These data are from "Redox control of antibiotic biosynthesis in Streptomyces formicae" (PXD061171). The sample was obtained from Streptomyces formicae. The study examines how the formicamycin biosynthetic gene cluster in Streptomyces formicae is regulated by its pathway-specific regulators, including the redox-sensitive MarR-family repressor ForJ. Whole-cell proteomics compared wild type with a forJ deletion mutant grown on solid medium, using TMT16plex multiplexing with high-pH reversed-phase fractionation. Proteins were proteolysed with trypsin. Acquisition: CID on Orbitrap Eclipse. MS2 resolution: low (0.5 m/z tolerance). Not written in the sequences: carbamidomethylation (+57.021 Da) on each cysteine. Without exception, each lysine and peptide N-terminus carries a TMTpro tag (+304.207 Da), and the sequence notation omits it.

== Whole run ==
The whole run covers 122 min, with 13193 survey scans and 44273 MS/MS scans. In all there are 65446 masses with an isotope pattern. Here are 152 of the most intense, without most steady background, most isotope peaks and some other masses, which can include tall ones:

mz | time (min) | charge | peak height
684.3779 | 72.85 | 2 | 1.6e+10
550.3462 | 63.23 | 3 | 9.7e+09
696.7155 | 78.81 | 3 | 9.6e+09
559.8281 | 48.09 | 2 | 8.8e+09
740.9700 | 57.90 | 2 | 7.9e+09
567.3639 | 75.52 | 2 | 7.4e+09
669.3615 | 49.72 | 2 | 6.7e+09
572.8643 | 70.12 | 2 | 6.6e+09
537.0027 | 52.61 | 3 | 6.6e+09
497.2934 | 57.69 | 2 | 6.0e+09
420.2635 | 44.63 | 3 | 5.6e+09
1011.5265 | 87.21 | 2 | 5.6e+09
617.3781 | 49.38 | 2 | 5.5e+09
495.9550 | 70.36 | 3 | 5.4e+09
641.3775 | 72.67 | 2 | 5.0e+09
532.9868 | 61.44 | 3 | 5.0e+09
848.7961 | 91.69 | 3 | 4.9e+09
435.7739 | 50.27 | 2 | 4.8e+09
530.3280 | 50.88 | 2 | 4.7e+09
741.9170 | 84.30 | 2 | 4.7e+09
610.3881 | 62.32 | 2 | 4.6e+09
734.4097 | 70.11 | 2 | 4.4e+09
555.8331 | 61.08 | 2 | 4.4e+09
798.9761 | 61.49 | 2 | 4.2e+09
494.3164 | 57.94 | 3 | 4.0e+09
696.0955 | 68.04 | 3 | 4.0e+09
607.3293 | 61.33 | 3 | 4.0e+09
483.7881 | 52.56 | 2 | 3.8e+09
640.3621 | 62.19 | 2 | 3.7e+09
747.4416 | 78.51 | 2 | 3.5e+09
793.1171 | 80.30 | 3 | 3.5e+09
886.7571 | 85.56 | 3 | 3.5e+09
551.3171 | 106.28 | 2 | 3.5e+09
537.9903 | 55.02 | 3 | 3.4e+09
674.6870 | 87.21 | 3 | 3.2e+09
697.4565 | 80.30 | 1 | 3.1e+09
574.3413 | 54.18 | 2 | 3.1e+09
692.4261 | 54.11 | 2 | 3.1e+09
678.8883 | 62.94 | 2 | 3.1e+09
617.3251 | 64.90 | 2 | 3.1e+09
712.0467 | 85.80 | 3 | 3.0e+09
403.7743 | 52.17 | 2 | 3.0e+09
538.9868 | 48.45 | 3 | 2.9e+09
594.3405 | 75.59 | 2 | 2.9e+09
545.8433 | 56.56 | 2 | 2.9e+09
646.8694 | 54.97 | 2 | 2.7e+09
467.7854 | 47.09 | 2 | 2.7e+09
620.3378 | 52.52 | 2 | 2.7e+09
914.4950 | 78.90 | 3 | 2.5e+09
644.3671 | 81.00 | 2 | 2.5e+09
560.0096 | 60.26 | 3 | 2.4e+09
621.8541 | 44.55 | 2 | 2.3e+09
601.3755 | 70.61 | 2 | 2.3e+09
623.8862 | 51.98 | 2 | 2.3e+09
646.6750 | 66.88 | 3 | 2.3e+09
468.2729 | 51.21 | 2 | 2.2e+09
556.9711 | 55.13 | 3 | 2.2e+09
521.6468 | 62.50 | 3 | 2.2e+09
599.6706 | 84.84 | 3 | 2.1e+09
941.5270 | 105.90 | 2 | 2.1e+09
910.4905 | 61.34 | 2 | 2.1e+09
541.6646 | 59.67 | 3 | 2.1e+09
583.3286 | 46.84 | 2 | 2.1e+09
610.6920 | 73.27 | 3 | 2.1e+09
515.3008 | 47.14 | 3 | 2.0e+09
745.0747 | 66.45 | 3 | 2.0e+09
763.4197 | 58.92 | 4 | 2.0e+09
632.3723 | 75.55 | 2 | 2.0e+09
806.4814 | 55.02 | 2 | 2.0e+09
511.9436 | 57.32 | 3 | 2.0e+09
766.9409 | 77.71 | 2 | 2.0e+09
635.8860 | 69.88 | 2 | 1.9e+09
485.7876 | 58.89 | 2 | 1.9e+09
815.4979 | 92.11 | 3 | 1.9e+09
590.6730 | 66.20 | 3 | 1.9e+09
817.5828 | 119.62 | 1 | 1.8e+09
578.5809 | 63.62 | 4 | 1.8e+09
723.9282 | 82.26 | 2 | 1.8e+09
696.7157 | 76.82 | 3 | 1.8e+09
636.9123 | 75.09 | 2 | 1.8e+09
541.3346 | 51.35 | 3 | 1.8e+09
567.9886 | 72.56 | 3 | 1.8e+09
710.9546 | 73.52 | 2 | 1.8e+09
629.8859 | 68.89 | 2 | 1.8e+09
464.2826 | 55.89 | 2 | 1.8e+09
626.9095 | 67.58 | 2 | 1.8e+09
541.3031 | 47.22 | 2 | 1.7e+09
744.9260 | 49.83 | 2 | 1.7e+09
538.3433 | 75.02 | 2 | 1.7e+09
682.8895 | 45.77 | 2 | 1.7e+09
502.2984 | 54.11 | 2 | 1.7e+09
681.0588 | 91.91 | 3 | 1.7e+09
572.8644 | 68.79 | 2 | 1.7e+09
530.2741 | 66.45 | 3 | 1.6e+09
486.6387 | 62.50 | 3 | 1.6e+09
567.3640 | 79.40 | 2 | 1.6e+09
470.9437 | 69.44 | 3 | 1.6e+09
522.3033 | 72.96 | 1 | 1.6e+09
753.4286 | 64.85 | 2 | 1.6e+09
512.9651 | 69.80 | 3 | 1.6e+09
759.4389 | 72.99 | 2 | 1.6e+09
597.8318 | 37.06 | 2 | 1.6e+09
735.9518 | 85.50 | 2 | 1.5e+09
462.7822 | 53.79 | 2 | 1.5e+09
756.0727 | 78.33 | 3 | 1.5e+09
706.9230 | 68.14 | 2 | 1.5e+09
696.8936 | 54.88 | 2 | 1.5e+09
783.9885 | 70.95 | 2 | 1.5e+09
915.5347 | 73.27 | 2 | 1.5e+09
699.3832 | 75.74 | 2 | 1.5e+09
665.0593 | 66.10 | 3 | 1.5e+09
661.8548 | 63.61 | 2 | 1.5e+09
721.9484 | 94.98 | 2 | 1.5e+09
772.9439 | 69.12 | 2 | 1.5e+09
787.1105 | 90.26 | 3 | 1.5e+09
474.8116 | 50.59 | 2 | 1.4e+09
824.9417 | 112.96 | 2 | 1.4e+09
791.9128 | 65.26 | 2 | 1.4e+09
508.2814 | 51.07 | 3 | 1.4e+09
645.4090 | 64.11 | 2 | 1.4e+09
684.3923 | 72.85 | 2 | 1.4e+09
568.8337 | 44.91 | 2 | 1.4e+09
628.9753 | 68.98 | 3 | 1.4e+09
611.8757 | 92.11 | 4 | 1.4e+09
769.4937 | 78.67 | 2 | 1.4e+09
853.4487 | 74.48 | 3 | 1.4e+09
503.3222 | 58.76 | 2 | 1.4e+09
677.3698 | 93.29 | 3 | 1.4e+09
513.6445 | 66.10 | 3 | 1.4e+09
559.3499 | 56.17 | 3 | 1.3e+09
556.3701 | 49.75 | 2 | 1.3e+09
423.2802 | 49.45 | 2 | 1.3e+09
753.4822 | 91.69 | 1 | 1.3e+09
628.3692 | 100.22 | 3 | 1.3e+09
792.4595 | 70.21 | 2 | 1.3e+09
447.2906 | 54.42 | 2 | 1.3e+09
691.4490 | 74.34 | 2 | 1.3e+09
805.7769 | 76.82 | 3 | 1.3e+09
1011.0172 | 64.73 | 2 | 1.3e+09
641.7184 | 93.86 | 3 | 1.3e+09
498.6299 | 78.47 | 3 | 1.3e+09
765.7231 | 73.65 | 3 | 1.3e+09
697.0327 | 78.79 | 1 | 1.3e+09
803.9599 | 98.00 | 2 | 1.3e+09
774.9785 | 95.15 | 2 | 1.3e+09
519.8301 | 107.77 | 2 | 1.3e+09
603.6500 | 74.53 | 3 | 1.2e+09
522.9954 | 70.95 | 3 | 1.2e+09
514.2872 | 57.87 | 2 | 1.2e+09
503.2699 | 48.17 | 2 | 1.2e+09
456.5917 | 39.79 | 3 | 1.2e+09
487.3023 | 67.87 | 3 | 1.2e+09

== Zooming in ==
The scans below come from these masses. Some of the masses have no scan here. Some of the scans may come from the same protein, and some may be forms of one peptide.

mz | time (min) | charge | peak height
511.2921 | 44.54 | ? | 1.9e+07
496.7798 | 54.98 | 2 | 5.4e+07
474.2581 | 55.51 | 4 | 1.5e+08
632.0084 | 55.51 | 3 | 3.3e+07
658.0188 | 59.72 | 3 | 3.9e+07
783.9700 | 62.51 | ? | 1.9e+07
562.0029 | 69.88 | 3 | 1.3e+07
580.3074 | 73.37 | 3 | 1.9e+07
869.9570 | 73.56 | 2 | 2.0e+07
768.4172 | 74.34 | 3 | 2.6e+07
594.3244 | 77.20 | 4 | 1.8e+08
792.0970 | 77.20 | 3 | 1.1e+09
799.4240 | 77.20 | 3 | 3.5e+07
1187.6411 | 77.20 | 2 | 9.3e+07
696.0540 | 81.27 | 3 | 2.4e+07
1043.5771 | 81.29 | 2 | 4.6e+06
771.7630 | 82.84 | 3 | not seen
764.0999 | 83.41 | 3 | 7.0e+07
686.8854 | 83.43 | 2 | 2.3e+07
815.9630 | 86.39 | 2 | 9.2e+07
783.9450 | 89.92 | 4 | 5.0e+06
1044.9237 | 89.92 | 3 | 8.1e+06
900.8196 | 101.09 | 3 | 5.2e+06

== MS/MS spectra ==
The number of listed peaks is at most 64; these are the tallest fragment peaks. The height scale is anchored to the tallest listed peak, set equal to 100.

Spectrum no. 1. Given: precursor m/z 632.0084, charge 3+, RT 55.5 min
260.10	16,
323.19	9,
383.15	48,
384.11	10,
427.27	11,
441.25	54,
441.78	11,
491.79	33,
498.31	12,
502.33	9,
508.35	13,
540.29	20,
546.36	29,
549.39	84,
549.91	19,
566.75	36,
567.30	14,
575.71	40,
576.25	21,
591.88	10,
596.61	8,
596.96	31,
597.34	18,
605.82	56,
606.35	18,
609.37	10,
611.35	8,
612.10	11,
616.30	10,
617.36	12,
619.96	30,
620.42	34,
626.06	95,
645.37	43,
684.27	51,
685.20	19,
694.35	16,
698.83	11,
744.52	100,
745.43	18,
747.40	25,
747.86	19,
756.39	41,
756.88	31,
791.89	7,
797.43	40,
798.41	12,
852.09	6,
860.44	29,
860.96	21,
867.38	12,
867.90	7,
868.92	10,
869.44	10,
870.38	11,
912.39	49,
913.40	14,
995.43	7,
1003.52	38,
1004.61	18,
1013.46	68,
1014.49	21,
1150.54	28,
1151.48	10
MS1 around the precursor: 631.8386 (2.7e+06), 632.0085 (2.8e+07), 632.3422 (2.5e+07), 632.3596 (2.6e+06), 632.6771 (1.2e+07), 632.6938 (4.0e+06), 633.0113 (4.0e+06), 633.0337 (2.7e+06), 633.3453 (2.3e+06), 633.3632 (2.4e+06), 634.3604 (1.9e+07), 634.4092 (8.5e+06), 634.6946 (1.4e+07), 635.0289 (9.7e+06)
Proposed peptide: LQVVHTDIGEDAHR - very high
From: Decarboxylase (KY5_2967c, A0A291Q925)
Assignments:
383.15: y3
384.11: y3 isotope
441.25: b5++
491.79: b6++
498.31: y4
540.29: b7-H2O++
546.36: b2
549.39: b7++
575.71: y10++
596.96: b8-H2O++
605.82: b8++
616.30: y11-H2O++
626.06: parent-H2O+++
645.37: b3
684.27: y6
685.20: y6 isotope
698.83: b10++
744.52: b4
745.43: b4 isotope
747.40: b11-H2O++
756.39: b11++
791.89: b12++
797.43: y7
798.41: y7 isotope
860.44: b13++
912.39: y8
913.40: y8 isotope
995.43: y9-H2O
1013.46: y9
1014.49: y9 isotope
1150.54: y10
1151.48: y10 isotope

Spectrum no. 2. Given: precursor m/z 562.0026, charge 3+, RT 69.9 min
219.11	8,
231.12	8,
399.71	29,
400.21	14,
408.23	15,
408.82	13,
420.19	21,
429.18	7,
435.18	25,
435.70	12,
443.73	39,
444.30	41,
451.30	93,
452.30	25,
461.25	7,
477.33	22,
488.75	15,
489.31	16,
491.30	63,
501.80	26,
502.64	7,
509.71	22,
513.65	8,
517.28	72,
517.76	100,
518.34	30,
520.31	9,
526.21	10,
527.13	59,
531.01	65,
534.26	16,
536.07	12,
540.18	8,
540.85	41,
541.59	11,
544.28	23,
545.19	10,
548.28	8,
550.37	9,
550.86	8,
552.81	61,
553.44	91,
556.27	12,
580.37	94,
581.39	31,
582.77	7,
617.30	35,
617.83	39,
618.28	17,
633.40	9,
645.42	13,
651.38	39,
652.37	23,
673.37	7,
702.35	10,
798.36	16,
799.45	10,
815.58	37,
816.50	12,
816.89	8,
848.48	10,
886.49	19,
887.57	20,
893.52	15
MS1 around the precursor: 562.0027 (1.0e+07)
Proposed peptide: IGVAGIAM[+15.9949]AEK - very high
From: Putative CONSERVED ATP-BINDING PROTEIN ABC TRANSPORTER (KY5_1701c, A0A291Q4U2)
Assignments:
408.23: b6++
443.73: b7++
451.30: y1
452.30: y1 isotope
517.76: b8++
520.31: y7++
552.81: b9++
580.37: y2
581.39: y2 isotope
617.83: b10++
633.40: y3-H2O
645.42: b4
651.38: y3
702.35: b5
798.36: y4
799.45: y4 isotope
815.58: b6
816.50: b6 isotope
886.49: b7

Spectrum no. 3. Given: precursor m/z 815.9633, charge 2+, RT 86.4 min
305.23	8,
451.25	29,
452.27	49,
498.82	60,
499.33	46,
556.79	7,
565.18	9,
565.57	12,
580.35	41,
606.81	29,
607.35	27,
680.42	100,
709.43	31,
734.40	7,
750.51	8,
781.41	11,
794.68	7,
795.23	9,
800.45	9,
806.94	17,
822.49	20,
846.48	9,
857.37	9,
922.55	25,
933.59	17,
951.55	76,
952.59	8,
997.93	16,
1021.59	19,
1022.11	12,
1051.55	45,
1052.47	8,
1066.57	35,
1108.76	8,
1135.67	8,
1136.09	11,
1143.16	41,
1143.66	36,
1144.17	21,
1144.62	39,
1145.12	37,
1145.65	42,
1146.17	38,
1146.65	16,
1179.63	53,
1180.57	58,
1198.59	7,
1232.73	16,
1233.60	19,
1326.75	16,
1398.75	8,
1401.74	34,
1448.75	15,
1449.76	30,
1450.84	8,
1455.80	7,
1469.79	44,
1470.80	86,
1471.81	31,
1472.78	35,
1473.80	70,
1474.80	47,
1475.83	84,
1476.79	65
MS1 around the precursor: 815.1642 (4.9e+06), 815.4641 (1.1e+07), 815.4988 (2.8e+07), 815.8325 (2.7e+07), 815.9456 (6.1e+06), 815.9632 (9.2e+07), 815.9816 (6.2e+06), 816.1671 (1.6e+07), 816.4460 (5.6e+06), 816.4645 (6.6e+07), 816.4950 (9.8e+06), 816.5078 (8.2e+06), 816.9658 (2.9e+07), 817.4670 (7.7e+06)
Proposed peptide: FLDELEEK - very high
From: ATP synthase subunit b (atpF, A0A291QGD3)
Assignments:
451.25: y1
452.27: b1
580.35: y2
680.42: b3
709.43: y3
781.41: a4
806.94: parent-H2O++
822.49: y4
922.55: b5
933.59: y5-H2O
951.55: y5
952.59: y5 isotope
1051.55: b6
1052.47: b6 isotope
1066.57: y6
1179.63: y7
1180.57: b7

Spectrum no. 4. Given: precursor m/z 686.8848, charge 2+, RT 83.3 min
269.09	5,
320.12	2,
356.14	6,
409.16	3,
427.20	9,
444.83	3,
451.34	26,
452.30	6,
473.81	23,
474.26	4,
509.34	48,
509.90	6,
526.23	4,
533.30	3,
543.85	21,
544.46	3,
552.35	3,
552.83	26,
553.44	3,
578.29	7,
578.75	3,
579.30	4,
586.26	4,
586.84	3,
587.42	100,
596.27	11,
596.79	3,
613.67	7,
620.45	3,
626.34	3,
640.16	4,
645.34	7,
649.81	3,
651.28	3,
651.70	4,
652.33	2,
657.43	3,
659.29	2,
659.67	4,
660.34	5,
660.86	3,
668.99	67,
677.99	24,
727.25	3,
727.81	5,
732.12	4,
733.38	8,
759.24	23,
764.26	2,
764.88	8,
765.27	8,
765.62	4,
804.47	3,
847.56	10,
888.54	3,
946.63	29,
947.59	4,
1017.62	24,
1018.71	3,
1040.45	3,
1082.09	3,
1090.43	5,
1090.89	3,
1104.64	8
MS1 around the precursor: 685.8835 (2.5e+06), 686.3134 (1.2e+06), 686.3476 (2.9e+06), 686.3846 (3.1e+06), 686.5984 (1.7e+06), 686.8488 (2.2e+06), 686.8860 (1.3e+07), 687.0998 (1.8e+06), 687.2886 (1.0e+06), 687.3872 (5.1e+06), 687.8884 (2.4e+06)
Proposed peptide: TTLLNVASSY - very high
From: Putative CONSERVED ATP-BINDING PROTEIN ABC TRANSPORTER (KY5_1701c, A0A291Q4U2)
Assignments:
269.09: y2
356.14: y3
409.16: y4-H2O
427.20: y4
526.23: y5
620.45: b3
677.99: parent-H2O++
733.38: b4
847.56: b5
946.63: b6
947.59: b6 isotope
1017.62: b7
1018.71: b7 isotope
1104.64: b8

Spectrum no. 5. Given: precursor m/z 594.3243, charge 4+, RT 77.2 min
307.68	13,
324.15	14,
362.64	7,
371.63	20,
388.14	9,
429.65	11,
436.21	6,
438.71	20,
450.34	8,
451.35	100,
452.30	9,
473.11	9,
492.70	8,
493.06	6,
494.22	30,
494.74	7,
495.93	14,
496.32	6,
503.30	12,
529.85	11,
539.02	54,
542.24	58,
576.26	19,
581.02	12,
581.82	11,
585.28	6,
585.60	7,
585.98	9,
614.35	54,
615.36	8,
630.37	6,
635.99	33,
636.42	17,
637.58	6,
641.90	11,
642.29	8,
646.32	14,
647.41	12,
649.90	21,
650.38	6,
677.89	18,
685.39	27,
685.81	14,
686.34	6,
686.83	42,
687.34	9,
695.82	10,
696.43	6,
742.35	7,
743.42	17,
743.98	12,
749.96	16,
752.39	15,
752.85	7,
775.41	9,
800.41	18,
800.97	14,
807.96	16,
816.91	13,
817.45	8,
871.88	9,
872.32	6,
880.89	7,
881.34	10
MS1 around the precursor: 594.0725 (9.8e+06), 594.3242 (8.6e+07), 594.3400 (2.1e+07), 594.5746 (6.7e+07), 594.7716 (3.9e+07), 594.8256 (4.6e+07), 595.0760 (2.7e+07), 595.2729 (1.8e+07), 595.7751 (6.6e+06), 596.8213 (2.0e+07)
Proposed peptide: AEAAQTEAQSVLEQYK - very high
From: ATP synthase subunit b (atpF, A0A291QGD3)
Assignments:
436.21: y4++
451.35: y1
452.30: y1 isotope
539.02: b8++
542.24: y6++
576.26: b3
585.98: y7++
614.35: y2
615.36: y2 isotope
646.32: b10++
649.90: y8++
685.39: y9++
686.83: b11-H2O++
695.82: b11++
742.35: y3
749.96: y10++
752.39: b12++
775.41: b5
800.41: y11++
816.91: b13++
880.89: b14++

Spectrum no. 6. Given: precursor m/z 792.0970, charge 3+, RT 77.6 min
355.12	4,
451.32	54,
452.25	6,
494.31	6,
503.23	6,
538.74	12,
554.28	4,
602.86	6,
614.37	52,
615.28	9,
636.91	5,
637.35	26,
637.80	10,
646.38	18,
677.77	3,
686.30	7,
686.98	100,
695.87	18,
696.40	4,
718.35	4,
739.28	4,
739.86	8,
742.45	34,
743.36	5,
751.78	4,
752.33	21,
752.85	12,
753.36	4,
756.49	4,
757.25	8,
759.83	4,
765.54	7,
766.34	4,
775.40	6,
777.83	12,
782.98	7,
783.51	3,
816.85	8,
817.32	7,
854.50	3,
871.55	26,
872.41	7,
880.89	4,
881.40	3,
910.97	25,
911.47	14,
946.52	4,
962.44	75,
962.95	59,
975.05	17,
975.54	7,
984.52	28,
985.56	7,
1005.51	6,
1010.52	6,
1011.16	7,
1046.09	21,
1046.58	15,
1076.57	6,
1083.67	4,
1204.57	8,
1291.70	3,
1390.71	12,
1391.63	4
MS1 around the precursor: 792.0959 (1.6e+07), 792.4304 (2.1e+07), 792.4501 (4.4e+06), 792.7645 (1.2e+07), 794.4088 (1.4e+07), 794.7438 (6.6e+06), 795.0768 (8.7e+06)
The same neutral mass as scan 5, in a different charge state and at about the same time. Shared peaks include scan 5's b10++, b11++, b12++, b13++, b14++, y1, y2 and y3.
Proposed peptide: AEAAQTEAQSVLEQYK - very high
From: ATP synthase subunit b (atpF, A0A291QGD3)
Assignments:
451.32: y1
452.25: y1 isotope
538.74: b8++
602.86: b9++
614.37: y2
615.28: y2 isotope
637.35: b10-H2O++
646.38: b10++
686.98: b11-H2O++
695.87: b11++
742.45: y3
752.33: b12++
775.40: b5
816.85: b13++
854.50: y4-NH3
871.55: y4
872.41: y4 isotope
880.89: b14++
962.44: b15++
984.52: y5
985.56: y5 isotope
1005.51: b7
1076.57: b8
1083.67: y6
1204.57: b9
1291.70: b10
1390.71: b11
1391.63: b11 isotope

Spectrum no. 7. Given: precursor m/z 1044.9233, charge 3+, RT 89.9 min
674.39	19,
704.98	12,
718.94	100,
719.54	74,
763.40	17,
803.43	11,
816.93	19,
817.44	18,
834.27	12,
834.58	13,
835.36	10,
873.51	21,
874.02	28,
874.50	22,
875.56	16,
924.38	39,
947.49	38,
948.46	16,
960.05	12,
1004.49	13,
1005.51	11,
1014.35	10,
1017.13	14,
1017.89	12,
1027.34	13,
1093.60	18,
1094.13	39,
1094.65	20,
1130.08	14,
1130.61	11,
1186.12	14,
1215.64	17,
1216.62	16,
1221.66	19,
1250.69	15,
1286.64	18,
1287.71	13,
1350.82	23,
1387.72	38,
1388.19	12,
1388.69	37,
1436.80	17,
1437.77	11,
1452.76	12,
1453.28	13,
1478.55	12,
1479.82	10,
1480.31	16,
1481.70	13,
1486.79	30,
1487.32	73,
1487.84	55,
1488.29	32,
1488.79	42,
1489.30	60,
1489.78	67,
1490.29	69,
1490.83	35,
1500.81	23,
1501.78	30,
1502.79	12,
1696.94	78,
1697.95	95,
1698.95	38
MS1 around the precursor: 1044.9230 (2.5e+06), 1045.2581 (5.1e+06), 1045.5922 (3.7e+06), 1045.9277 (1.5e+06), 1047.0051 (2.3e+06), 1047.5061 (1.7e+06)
Proposed peptide: EAEEAIGKPVLTANQVTVWEALR - very high
From: Decarboxylase (KY5_2967c, A0A291Q925)
Assignments:
674.39: y5
718.94: b8++
763.40: b4
816.93: b10++
834.27: b5 or y20+++
873.51: b11++
874.50: y7
924.38: b12++
947.49: b6
948.46: b6 isotope
960.05: b13++
1004.49: b7
1094.13: y17++
1130.08: b16++
1186.12: y19++
1215.64: y10
1216.62: y10 isotope
1250.69: y20++
1286.64: y11
1287.71: y11 isotope
1387.72: y12 or b20++
1436.80: b8
1437.77: b8 isotope
1480.31: b22++
1500.81: y13
1696.94: y15
1697.95: y15 isotope

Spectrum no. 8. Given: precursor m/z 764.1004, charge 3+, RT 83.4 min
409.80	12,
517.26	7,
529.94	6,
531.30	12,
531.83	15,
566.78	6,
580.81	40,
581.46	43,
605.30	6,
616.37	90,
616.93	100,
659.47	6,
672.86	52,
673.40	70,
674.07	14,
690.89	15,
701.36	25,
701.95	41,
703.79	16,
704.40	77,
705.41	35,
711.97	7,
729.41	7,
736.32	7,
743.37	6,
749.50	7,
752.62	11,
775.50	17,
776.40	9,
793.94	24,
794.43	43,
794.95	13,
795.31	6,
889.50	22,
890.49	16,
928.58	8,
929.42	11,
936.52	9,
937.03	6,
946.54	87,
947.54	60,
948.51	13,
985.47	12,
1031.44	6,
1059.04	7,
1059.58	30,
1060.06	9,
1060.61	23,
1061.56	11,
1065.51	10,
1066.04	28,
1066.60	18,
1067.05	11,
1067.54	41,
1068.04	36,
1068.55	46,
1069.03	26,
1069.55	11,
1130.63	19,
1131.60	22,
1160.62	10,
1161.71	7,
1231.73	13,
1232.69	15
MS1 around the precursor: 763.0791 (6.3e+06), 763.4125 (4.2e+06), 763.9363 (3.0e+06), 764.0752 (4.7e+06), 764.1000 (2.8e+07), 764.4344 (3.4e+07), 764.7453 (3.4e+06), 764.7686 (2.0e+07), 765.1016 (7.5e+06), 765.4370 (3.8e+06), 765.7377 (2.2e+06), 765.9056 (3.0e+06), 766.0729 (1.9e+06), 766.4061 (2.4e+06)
Proposed peptide: DRLEGSVVAIGNAPTALFR - very high
From: Cobalt-precorrin-8x methylmutase (KY5_6083, A0A291QHB7)
Assignments:
409.80: b4++
531.30: b7++
580.81: b8++
616.37: b9++
672.86: b10++
701.36: b11++
704.40: y6
705.41: y6 isotope
749.50: b12-H2O++
775.50: y7
776.40: y7 isotope
794.43: b13++
889.50: y8
890.49: y8 isotope
928.58: b16++
936.52: y18++
946.54: y9
947.54: y9 isotope
985.47: b17++
1059.04: b18++
1059.58: y10
1130.63: y11
1160.62: b8
1161.71: b8 isotope
1231.73: b9

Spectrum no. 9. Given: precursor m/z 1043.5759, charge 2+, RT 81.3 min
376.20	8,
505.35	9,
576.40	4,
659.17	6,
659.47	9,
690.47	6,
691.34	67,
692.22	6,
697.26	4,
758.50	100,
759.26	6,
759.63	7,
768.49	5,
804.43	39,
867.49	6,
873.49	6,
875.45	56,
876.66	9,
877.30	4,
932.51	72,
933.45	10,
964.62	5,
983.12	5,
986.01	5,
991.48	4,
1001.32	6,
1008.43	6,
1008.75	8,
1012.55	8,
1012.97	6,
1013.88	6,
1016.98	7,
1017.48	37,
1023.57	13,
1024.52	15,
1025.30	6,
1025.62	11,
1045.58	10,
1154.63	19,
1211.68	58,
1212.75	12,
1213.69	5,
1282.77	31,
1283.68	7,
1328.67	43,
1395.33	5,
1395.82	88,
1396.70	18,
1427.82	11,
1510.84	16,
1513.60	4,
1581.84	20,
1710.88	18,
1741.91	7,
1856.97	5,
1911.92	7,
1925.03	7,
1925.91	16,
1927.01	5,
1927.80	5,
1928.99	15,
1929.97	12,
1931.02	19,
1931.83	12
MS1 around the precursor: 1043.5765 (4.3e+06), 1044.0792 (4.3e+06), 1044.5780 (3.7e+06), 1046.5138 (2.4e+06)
Proposed peptide: AEADLAGLPADVSQVAVR - very high
From: Cobalt-precorrin-8x methylmutase (KY5_6083, A0A291QHB7)
Assignments:
376.20: b1
505.35: b2
576.40: b3
659.47: y6
691.34: b4
692.22: b4 isotope
758.50: y7
804.43: b5
873.49: y8
875.45: b6
932.51: b7
933.45: b7 isotope
1023.57: y10-H2O
1024.52: y10-NH3
1045.58: b8
1154.63: y11
1211.68: y12
1212.75: y12 isotope
1213.69: b10
1282.77: y13
1283.68: y13 isotope
1328.67: b11
1395.82: y14
1396.70: y14 isotope
1427.82: b12
1510.84: y15
1581.84: y16
1710.88: y17
1741.91: b15
1911.92: b17

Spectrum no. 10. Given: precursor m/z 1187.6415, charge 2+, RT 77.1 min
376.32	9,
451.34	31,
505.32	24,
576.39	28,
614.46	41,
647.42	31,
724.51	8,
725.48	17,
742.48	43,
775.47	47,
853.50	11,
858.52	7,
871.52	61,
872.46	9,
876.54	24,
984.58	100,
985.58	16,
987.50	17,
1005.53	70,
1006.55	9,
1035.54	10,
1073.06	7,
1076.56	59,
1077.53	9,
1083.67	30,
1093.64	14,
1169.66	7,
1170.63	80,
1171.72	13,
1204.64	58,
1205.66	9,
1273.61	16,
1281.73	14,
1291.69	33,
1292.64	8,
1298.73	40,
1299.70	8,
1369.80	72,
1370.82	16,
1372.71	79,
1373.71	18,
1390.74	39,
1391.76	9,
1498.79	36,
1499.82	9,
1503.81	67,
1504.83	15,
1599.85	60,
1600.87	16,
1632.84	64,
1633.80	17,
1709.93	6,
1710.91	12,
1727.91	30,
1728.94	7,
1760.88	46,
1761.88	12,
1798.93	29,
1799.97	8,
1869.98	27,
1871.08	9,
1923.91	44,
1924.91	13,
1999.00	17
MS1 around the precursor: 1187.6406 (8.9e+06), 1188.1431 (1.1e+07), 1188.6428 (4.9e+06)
The same neutral mass as scan 5, in a different charge state and at about the same time. Recurring here: that scan's b3, b5, y1, y2 and y3.
Proposed peptide: AEAAQTEAQSVLEQYK - very high
From: ATP synthase subunit b (atpF, A0A291QGD3)
Assignments:
376.32: b1
451.34: y1
505.32: b2
576.39: b3
614.46: y2
647.42: b4
724.51: y3-H2O
725.48: y3-NH3
742.48: y3
775.47: b5
853.50: y4-H2O
858.52: b6-H2O
871.52: y4
872.46: y4 isotope
876.54: b6
984.58: y5
985.58: y5 isotope
987.50: b7-H2O
1005.53: b7
1006.55: b7 isotope
1076.56: b8
1077.53: b8 isotope
1083.67: y6
1170.63: y7
1171.72: y7 isotope
1204.64: b9
1205.66: b9 isotope
1273.61: b10-H2O
1281.73: y8-NH3
1291.69: b10
1292.64: b10 isotope
1298.73: y8
1299.70: y8 isotope
1369.80: y9
1370.82: y9 isotope
1372.71: b11-H2O
1390.74: b11
1391.76: b11 isotope
1498.79: y10
1499.82: y10 isotope
1503.81: b12
1504.83: b12 isotope
1599.85: y11
1600.87: y11 isotope
1632.84: b13
1633.80: b13 isotope
1709.93: y12-H2O
1710.91: y12-NH3
1727.91: y12
1728.94: y12 isotope
1760.88: b14
1761.88: b14 isotope
1798.93: y13
1799.97: y13 isotope
1869.98: y14
1871.08: y14 isotope
1923.91: b15
1924.91: b15 isotope
1999.00: y15

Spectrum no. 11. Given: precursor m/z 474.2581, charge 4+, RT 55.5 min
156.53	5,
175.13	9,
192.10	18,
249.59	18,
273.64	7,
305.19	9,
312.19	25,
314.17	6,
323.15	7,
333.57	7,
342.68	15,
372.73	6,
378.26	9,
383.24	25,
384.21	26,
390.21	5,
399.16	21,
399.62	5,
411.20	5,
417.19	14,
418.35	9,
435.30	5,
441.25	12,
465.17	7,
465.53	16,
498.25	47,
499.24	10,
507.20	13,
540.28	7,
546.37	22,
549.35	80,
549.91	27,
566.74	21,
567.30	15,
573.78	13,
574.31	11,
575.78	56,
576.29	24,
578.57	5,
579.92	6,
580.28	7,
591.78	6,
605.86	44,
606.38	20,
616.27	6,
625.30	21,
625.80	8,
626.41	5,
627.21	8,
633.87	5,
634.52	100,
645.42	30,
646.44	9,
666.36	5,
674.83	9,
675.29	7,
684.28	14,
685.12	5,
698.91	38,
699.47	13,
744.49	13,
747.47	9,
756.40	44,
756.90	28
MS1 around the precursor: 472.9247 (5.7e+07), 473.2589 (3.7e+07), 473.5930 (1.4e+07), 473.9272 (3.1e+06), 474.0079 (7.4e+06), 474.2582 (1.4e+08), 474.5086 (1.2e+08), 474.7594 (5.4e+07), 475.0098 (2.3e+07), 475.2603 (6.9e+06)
The same neutral mass as scan 1, at another charge and at about the same time. Shared peaks include that scan's b7++, b8++, b10++, b11++, y3, y4, y6 and y10++.
Proposed peptide: LQVVHTDIGEDAHR - very high
From: Decarboxylase (KY5_2967c, A0A291Q925)
Assignments:
175.13: y1
192.10: y3++
312.19: y2
314.17: y5++
342.68: y6++
383.24: y3
399.16: y7++
441.25: b5++
498.25: y4
499.24: y4 isotope
507.20: y9++
540.28: b7-H2O++
546.37: b2
549.35: b7++
575.78: y10++
605.86: b8++
627.21: y5
634.52: b9++
645.42: b3
646.44: b3 isotope
674.83: y12++
684.28: y6
685.12: y6 isotope
698.91: b10++
744.49: b4
747.47: b11-H2O++
756.40: b11++

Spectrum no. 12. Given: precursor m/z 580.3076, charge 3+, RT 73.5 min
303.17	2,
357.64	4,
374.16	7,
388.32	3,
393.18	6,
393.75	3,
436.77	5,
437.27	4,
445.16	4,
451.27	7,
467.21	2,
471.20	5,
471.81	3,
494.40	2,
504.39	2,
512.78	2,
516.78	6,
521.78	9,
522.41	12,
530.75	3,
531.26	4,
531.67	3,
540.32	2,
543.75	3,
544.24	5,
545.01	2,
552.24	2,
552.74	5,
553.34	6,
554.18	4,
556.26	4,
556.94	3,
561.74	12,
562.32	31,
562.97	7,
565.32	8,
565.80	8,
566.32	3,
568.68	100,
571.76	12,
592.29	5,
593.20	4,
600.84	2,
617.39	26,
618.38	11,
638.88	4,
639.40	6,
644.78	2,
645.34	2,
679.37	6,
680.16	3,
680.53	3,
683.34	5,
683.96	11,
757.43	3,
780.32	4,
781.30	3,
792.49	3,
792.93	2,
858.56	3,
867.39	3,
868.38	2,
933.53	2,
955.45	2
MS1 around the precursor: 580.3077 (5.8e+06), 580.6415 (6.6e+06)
Proposed peptide: AAGLPASSTSFAFAH - high
From: Decarboxylase (KY5_2967c, A0A291Q925)
Assignments:
374.16: y3
445.16: y4
521.78: b9-H2O++
561.74: y11++
565.32: b10-H2O++
592.29: y5
617.39: b4
679.37: y6
780.32: y7
867.39: y8

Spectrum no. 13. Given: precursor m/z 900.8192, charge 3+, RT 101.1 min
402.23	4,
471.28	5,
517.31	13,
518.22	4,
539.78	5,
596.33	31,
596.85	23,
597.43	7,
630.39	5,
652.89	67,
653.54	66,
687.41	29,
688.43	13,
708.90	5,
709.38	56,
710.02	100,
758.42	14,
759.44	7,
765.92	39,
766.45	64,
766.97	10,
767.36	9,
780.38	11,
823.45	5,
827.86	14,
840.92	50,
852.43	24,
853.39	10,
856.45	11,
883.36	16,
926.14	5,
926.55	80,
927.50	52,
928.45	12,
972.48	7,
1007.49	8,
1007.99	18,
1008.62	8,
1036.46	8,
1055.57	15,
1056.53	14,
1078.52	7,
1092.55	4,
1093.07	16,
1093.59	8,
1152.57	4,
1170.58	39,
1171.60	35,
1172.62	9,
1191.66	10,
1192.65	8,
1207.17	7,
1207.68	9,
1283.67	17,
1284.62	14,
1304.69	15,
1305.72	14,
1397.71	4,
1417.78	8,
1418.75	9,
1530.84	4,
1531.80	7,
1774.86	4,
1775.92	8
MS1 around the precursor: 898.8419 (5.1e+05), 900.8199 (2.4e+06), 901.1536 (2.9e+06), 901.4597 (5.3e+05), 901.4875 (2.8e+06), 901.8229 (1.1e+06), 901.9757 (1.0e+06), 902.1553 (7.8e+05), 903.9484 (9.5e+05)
Proposed peptide: ALM[+15.9949]TDPELLLLDEPAAGLDLGGR - very high
From: Putative CONSERVED ATP-BINDING PROTEIN ABC TRANSPORTER (KY5_1701c, A0A291Q4U2)
Assignments:
402.23: y4
471.28: b2-H2O
517.31: y5
518.22: y5 isotope
539.78: b7++
596.33: b8++
630.39: y6
652.89: b9++
687.41: y7
688.43: y7 isotope
709.38: a4 or b10++
758.42: y8
759.44: y8 isotope
765.92: b11++
823.45: b12++
852.43: b5
853.39: b5 isotope
926.55: y10
927.50: y10 isotope
972.48: b15++
1007.99: b16++
1055.57: y11
1078.52: b7
1093.07: b18++
1152.57: y12-H2O
1170.58: y12
1171.60: y12 isotope
1191.66: b8
1192.65: b8 isotope
1283.67: y13
1284.62: y13 isotope
1304.69: b9
1305.72: b9 isotope
1417.78: b10
1418.75: b10 isotope
1530.84: b11
1774.86: b13

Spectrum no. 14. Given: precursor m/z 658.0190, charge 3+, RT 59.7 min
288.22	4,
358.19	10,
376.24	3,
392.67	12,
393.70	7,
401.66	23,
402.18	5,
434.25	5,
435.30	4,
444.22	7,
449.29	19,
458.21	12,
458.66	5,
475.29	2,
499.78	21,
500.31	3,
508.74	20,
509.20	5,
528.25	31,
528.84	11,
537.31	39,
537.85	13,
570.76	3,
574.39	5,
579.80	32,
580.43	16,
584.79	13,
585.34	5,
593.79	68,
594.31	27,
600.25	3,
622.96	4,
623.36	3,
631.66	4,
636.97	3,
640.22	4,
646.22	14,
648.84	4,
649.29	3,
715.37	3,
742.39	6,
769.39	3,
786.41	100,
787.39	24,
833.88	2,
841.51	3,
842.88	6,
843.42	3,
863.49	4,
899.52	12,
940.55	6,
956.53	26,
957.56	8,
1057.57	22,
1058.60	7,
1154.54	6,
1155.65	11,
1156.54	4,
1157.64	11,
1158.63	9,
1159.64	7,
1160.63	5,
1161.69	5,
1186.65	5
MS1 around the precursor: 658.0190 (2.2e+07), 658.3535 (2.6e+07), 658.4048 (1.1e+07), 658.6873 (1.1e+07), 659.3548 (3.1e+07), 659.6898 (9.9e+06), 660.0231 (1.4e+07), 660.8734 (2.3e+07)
Proposed peptide: ASHDSLTGLPNSAELR - very high
From: Diguanylate cyclase (J4032_34495, A0ABY3WTB0)
Assignments:
358.19: b4++
376.24: b1
401.66: b5++
458.21: b6++
508.74: b7++
528.25: b8-H2O++
537.31: b8++
584.79: b9-H2O++
593.79: b9++
600.25: b3
715.37: b4
786.41: y7
787.39: y7 isotope
842.88: b14++
899.52: y8 or b15++
956.53: y9
957.56: y9 isotope
1057.57: y10
1058.60: y10 isotope
1186.65: b9

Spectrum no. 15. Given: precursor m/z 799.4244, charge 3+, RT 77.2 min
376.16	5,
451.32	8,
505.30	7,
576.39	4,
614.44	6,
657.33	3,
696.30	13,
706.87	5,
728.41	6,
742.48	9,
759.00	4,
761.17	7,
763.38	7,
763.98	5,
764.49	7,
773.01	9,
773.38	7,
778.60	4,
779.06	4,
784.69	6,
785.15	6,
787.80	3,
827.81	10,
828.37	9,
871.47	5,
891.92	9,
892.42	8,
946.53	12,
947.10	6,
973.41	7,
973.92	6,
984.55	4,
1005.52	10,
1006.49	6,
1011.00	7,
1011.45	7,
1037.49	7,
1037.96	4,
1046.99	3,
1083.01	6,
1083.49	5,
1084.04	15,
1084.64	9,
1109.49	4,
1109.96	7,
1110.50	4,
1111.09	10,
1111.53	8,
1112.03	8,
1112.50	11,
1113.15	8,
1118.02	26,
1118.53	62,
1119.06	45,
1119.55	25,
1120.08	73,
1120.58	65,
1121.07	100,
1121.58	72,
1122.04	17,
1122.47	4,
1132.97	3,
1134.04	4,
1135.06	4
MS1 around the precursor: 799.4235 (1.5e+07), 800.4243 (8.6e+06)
Proposed peptide: unassigned

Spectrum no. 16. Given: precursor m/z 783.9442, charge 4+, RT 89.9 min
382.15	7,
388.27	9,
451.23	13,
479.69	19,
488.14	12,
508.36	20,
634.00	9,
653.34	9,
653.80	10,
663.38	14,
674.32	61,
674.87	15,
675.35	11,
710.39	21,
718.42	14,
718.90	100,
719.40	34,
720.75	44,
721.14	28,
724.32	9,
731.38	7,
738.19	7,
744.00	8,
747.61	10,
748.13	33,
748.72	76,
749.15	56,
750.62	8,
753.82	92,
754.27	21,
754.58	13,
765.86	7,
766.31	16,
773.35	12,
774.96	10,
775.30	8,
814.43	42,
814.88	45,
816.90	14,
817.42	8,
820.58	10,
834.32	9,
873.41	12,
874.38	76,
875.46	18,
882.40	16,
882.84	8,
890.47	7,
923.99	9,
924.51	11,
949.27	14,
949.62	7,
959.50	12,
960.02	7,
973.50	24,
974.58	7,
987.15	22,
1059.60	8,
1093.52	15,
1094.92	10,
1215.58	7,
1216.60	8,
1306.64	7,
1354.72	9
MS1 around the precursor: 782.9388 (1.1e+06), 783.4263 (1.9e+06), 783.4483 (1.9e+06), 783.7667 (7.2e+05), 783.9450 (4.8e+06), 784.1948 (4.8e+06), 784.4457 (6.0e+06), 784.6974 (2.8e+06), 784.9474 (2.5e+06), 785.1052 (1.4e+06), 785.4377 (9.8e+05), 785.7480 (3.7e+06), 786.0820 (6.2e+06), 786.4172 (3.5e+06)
Same neutral mass as scan 7, at another charge and at about the same time. Recurring here: that scan's b8++, b10++, b11++, b12++, y5, y7 and y10.
Proposed peptide: EAEEAIGKPVLTANQVTVWEALR - very high
From: Decarboxylase (KY5_2967c, A0A291Q925)
Assignments:
382.15: b4++
488.14: y4
674.32: y5
718.90: b8++
773.35: y6
816.90: b10++
834.32: b5
873.41: b11++
874.38: y7
875.46: y7 isotope
924.51: b12++
959.50: b13++
973.50: y8
974.58: y8 isotope
1093.52: y17++
1215.58: y10

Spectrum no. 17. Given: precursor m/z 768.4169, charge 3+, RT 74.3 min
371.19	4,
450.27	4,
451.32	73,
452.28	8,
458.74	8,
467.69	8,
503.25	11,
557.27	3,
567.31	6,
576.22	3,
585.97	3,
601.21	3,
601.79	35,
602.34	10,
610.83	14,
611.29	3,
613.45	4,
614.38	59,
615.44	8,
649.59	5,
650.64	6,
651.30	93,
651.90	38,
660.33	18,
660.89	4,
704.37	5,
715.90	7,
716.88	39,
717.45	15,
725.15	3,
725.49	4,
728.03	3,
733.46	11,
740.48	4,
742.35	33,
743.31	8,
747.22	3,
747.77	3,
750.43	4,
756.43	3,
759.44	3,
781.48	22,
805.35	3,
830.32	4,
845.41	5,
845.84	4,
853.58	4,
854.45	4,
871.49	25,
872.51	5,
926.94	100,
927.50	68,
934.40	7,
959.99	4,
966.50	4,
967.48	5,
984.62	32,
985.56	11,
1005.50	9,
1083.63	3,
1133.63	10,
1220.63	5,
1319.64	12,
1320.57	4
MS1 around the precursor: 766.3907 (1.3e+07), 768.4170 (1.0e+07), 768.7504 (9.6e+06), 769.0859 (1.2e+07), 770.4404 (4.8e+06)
Compared with scan 5, the neutral mass is about 71.04 Da lighter. Recurring here: scan 5's y1, y2, y3 and y7++. Shifted by that mass, divided by the ion's charge: scan 5's b5 to 704.37 (b4 here), b8++ to 503.25 (b7++ here), b10++ to 610.83 (b9++ here), b11++ to 660.33 (b10++ here), b12++ to 716.88 (b11++ here).
Proposed peptide: EAAQTEAQSVLEQYK - very high
From: ATP synthase subunit b (atpF, A0A291QGD3)
Assignments:
451.32: y1
452.28: y1 isotope
503.25: b7++
567.31: b8++
585.97: y7++
601.79: b9-H2O++
610.83: b9++
614.38: y2
615.44: y2 isotope
651.30: b10-H2O++
660.33: b10++
704.37: b4
716.88: b11++
742.35: y3
743.31: y3 isotope
781.48: b12++
805.35: b5
845.41: b13++
854.45: y4-NH3
871.49: y4
872.51: y4 isotope
926.94: b14++
934.40: b6
984.62: y5
985.56: y5 isotope
1005.50: b7
1083.63: y6
1133.63: b8
1220.63: b9
1319.64: b10
1320.57: b10 isotope

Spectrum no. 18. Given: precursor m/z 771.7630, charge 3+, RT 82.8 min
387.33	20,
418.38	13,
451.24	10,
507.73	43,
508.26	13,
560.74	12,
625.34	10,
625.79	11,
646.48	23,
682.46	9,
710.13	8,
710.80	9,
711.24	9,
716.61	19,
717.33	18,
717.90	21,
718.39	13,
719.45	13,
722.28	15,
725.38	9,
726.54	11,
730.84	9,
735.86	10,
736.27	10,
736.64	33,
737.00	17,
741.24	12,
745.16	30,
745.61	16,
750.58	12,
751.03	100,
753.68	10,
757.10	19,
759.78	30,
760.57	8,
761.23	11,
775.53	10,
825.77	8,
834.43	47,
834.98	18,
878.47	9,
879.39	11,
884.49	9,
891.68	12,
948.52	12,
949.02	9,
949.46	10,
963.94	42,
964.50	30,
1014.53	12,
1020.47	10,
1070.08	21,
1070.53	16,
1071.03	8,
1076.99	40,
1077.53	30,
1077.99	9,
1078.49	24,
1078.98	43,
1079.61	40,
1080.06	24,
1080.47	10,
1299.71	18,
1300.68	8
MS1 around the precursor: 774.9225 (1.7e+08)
Proposed peptide: LLDEPAAGLDLGGREDLVR - very high
From: Putative CONSERVED ATP-BINDING PROTEIN ABC TRANSPORTER (KY5_1701c, A0A291Q4U2)
Assignments:
387.33: y3
418.38: b1
507.73: y9++
646.48: b3
726.54: b12-H2O++
775.53: b4
834.43: y16++
884.49: y8-NH3
948.52: y18++
963.94: b16++
1014.53: y9 or b7
1020.47: b17++
1070.08: b18++
1299.71: y12 or b10

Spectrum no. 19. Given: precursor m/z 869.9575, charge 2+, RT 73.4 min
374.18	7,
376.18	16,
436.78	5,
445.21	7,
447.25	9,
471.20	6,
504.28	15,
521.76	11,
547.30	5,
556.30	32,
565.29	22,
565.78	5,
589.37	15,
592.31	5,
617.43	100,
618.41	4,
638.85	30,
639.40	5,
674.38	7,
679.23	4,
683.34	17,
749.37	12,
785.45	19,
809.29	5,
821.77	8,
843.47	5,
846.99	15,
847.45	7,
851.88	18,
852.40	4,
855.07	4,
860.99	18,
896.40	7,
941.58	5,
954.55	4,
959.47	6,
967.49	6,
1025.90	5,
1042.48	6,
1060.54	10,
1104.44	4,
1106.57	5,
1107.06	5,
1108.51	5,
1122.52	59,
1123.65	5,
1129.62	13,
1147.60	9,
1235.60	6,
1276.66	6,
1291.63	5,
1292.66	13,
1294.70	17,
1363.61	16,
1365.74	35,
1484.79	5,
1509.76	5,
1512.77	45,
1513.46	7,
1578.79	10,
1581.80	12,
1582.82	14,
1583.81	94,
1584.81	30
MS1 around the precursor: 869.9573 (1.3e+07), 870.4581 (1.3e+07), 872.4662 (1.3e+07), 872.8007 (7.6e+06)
Same neutral mass as scan 12, at another charge and at about the same time. Shared peaks include that scan's b4, y3, y4, y5 and y6.
Proposed peptide: AAGLPASSTSFAFAH - very high
From: Decarboxylase (KY5_2967c, A0A291Q925)
Assignments:
374.18: y3
376.18: b1
445.21: y4
447.25: b2
504.28: b3
589.37: a4
592.31: y5
617.43: b4
679.23: y6
785.45: b6
860.99: parent-H2O++
941.58: b8-H2O
954.55: y9
959.47: b8
1042.48: b9-H2O
1060.54: b9
1104.44: y11-H2O
1122.52: y11
1123.65: y11 isotope
1129.62: b10-H2O
1147.60: b10
1235.60: y12
1276.66: b11-H2O
1292.66: y13
1294.70: b11
1363.61: y14
1365.74: b12
1484.79: a13
1512.77: b13
1583.81: b14
1584.81: b14 isotope

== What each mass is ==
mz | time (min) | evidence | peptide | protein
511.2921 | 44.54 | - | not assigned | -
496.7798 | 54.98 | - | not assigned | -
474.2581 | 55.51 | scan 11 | LQVVHTDIGEDAHR | Decarboxylase (A0A291Q925)
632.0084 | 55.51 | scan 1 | LQVVHTDIGEDAHR | Decarboxylase (A0A291Q925)
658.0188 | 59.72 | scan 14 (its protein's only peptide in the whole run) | ASHDSLTGLPNSAELR | Diguanylate cyclase (A0ABY3WTB0) (rests on one peptide)
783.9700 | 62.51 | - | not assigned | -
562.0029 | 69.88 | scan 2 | IGVAGIAM[+15.9949]AEK | Putative CONSERVED ATP-BINDING PROTEIN ABC TRANSPORTER (A0A291Q4U2)
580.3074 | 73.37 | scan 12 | AAGLPASSTSFAFAH | Decarboxylase (A0A291Q925)
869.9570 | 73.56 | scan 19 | AAGLPASSTSFAFAH | Decarboxylase (A0A291Q925)
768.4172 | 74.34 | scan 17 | EAAQTEAQSVLEQYK | atpF
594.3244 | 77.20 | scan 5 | AEAAQTEAQSVLEQYK | atpF
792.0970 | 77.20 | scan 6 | AEAAQTEAQSVLEQYK | atpF
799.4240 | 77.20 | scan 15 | not assigned | -
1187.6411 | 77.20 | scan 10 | AEAAQTEAQSVLEQYK | atpF
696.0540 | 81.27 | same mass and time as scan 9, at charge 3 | AEADLAGLPADVSQVAVR | Cobalt-precorrin-8x methylmutase (A0A291QHB7)
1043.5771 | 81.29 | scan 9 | AEADLAGLPADVSQVAVR | Cobalt-precorrin-8x methylmutase (A0A291QHB7)
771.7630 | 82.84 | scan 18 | LLDEPAAGLDLGGREDLVR | Putative CONSERVED ATP-BINDING PROTEIN ABC TRANSPORTER (A0A291Q4U2)
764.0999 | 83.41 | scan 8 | DRLEGSVVAIGNAPTALFR | Cobalt-precorrin-8x methylmutase (A0A291QHB7)
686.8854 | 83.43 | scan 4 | TTLLNVASSY | Putative CONSERVED ATP-BINDING PROTEIN ABC TRANSPORTER (A0A291Q4U2)
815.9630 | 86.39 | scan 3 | FLDELEEK | atpF
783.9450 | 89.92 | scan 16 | EAEEAIGKPVLTANQVTVWEALR | Decarboxylase (A0A291Q925)
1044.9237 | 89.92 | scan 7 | EAEEAIGKPVLTANQVTVWEALR | Decarboxylase (A0A291Q925)
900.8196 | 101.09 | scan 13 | ALM[+15.9949]TDPELLLLDEPAAGLDLGGR | Putative CONSERVED ATP-BINDING PROTEIN ABC TRANSPORTER (A0A291Q4U2)

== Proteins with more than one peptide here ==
- Scans 1, 7, 11, 12, 16 and 19: 3 peptides of Decarboxylase (KY5_2967c, A0A291Q925). These scans cover residues 30-43, 97-111 and 198-220 of its 245 residues.
- Scans 2, 4, 13 and 18: 4 peptides of Putative CONSERVED ATP-BINDING PROTEIN ABC TRANSPORTER (KY5_1701c, A0A291Q4U2). These scans cover residues 50-59, 88-98 and 165-192 of its 271 residues.
- Scans 3, 5, 6, 10 and 17: 3 peptides of ATP synthase subunit b (atpF, A0A291QGD3). These scans cover residues 64-79 and 170-177 of its 182 residues.
- Scans 8 and 9: 2 peptides of Cobalt-precorrin-8x methylmutase (KY5_6083, A0A291QHB7). These scans cover residues 26-43 and 129-147 of its 213 residues.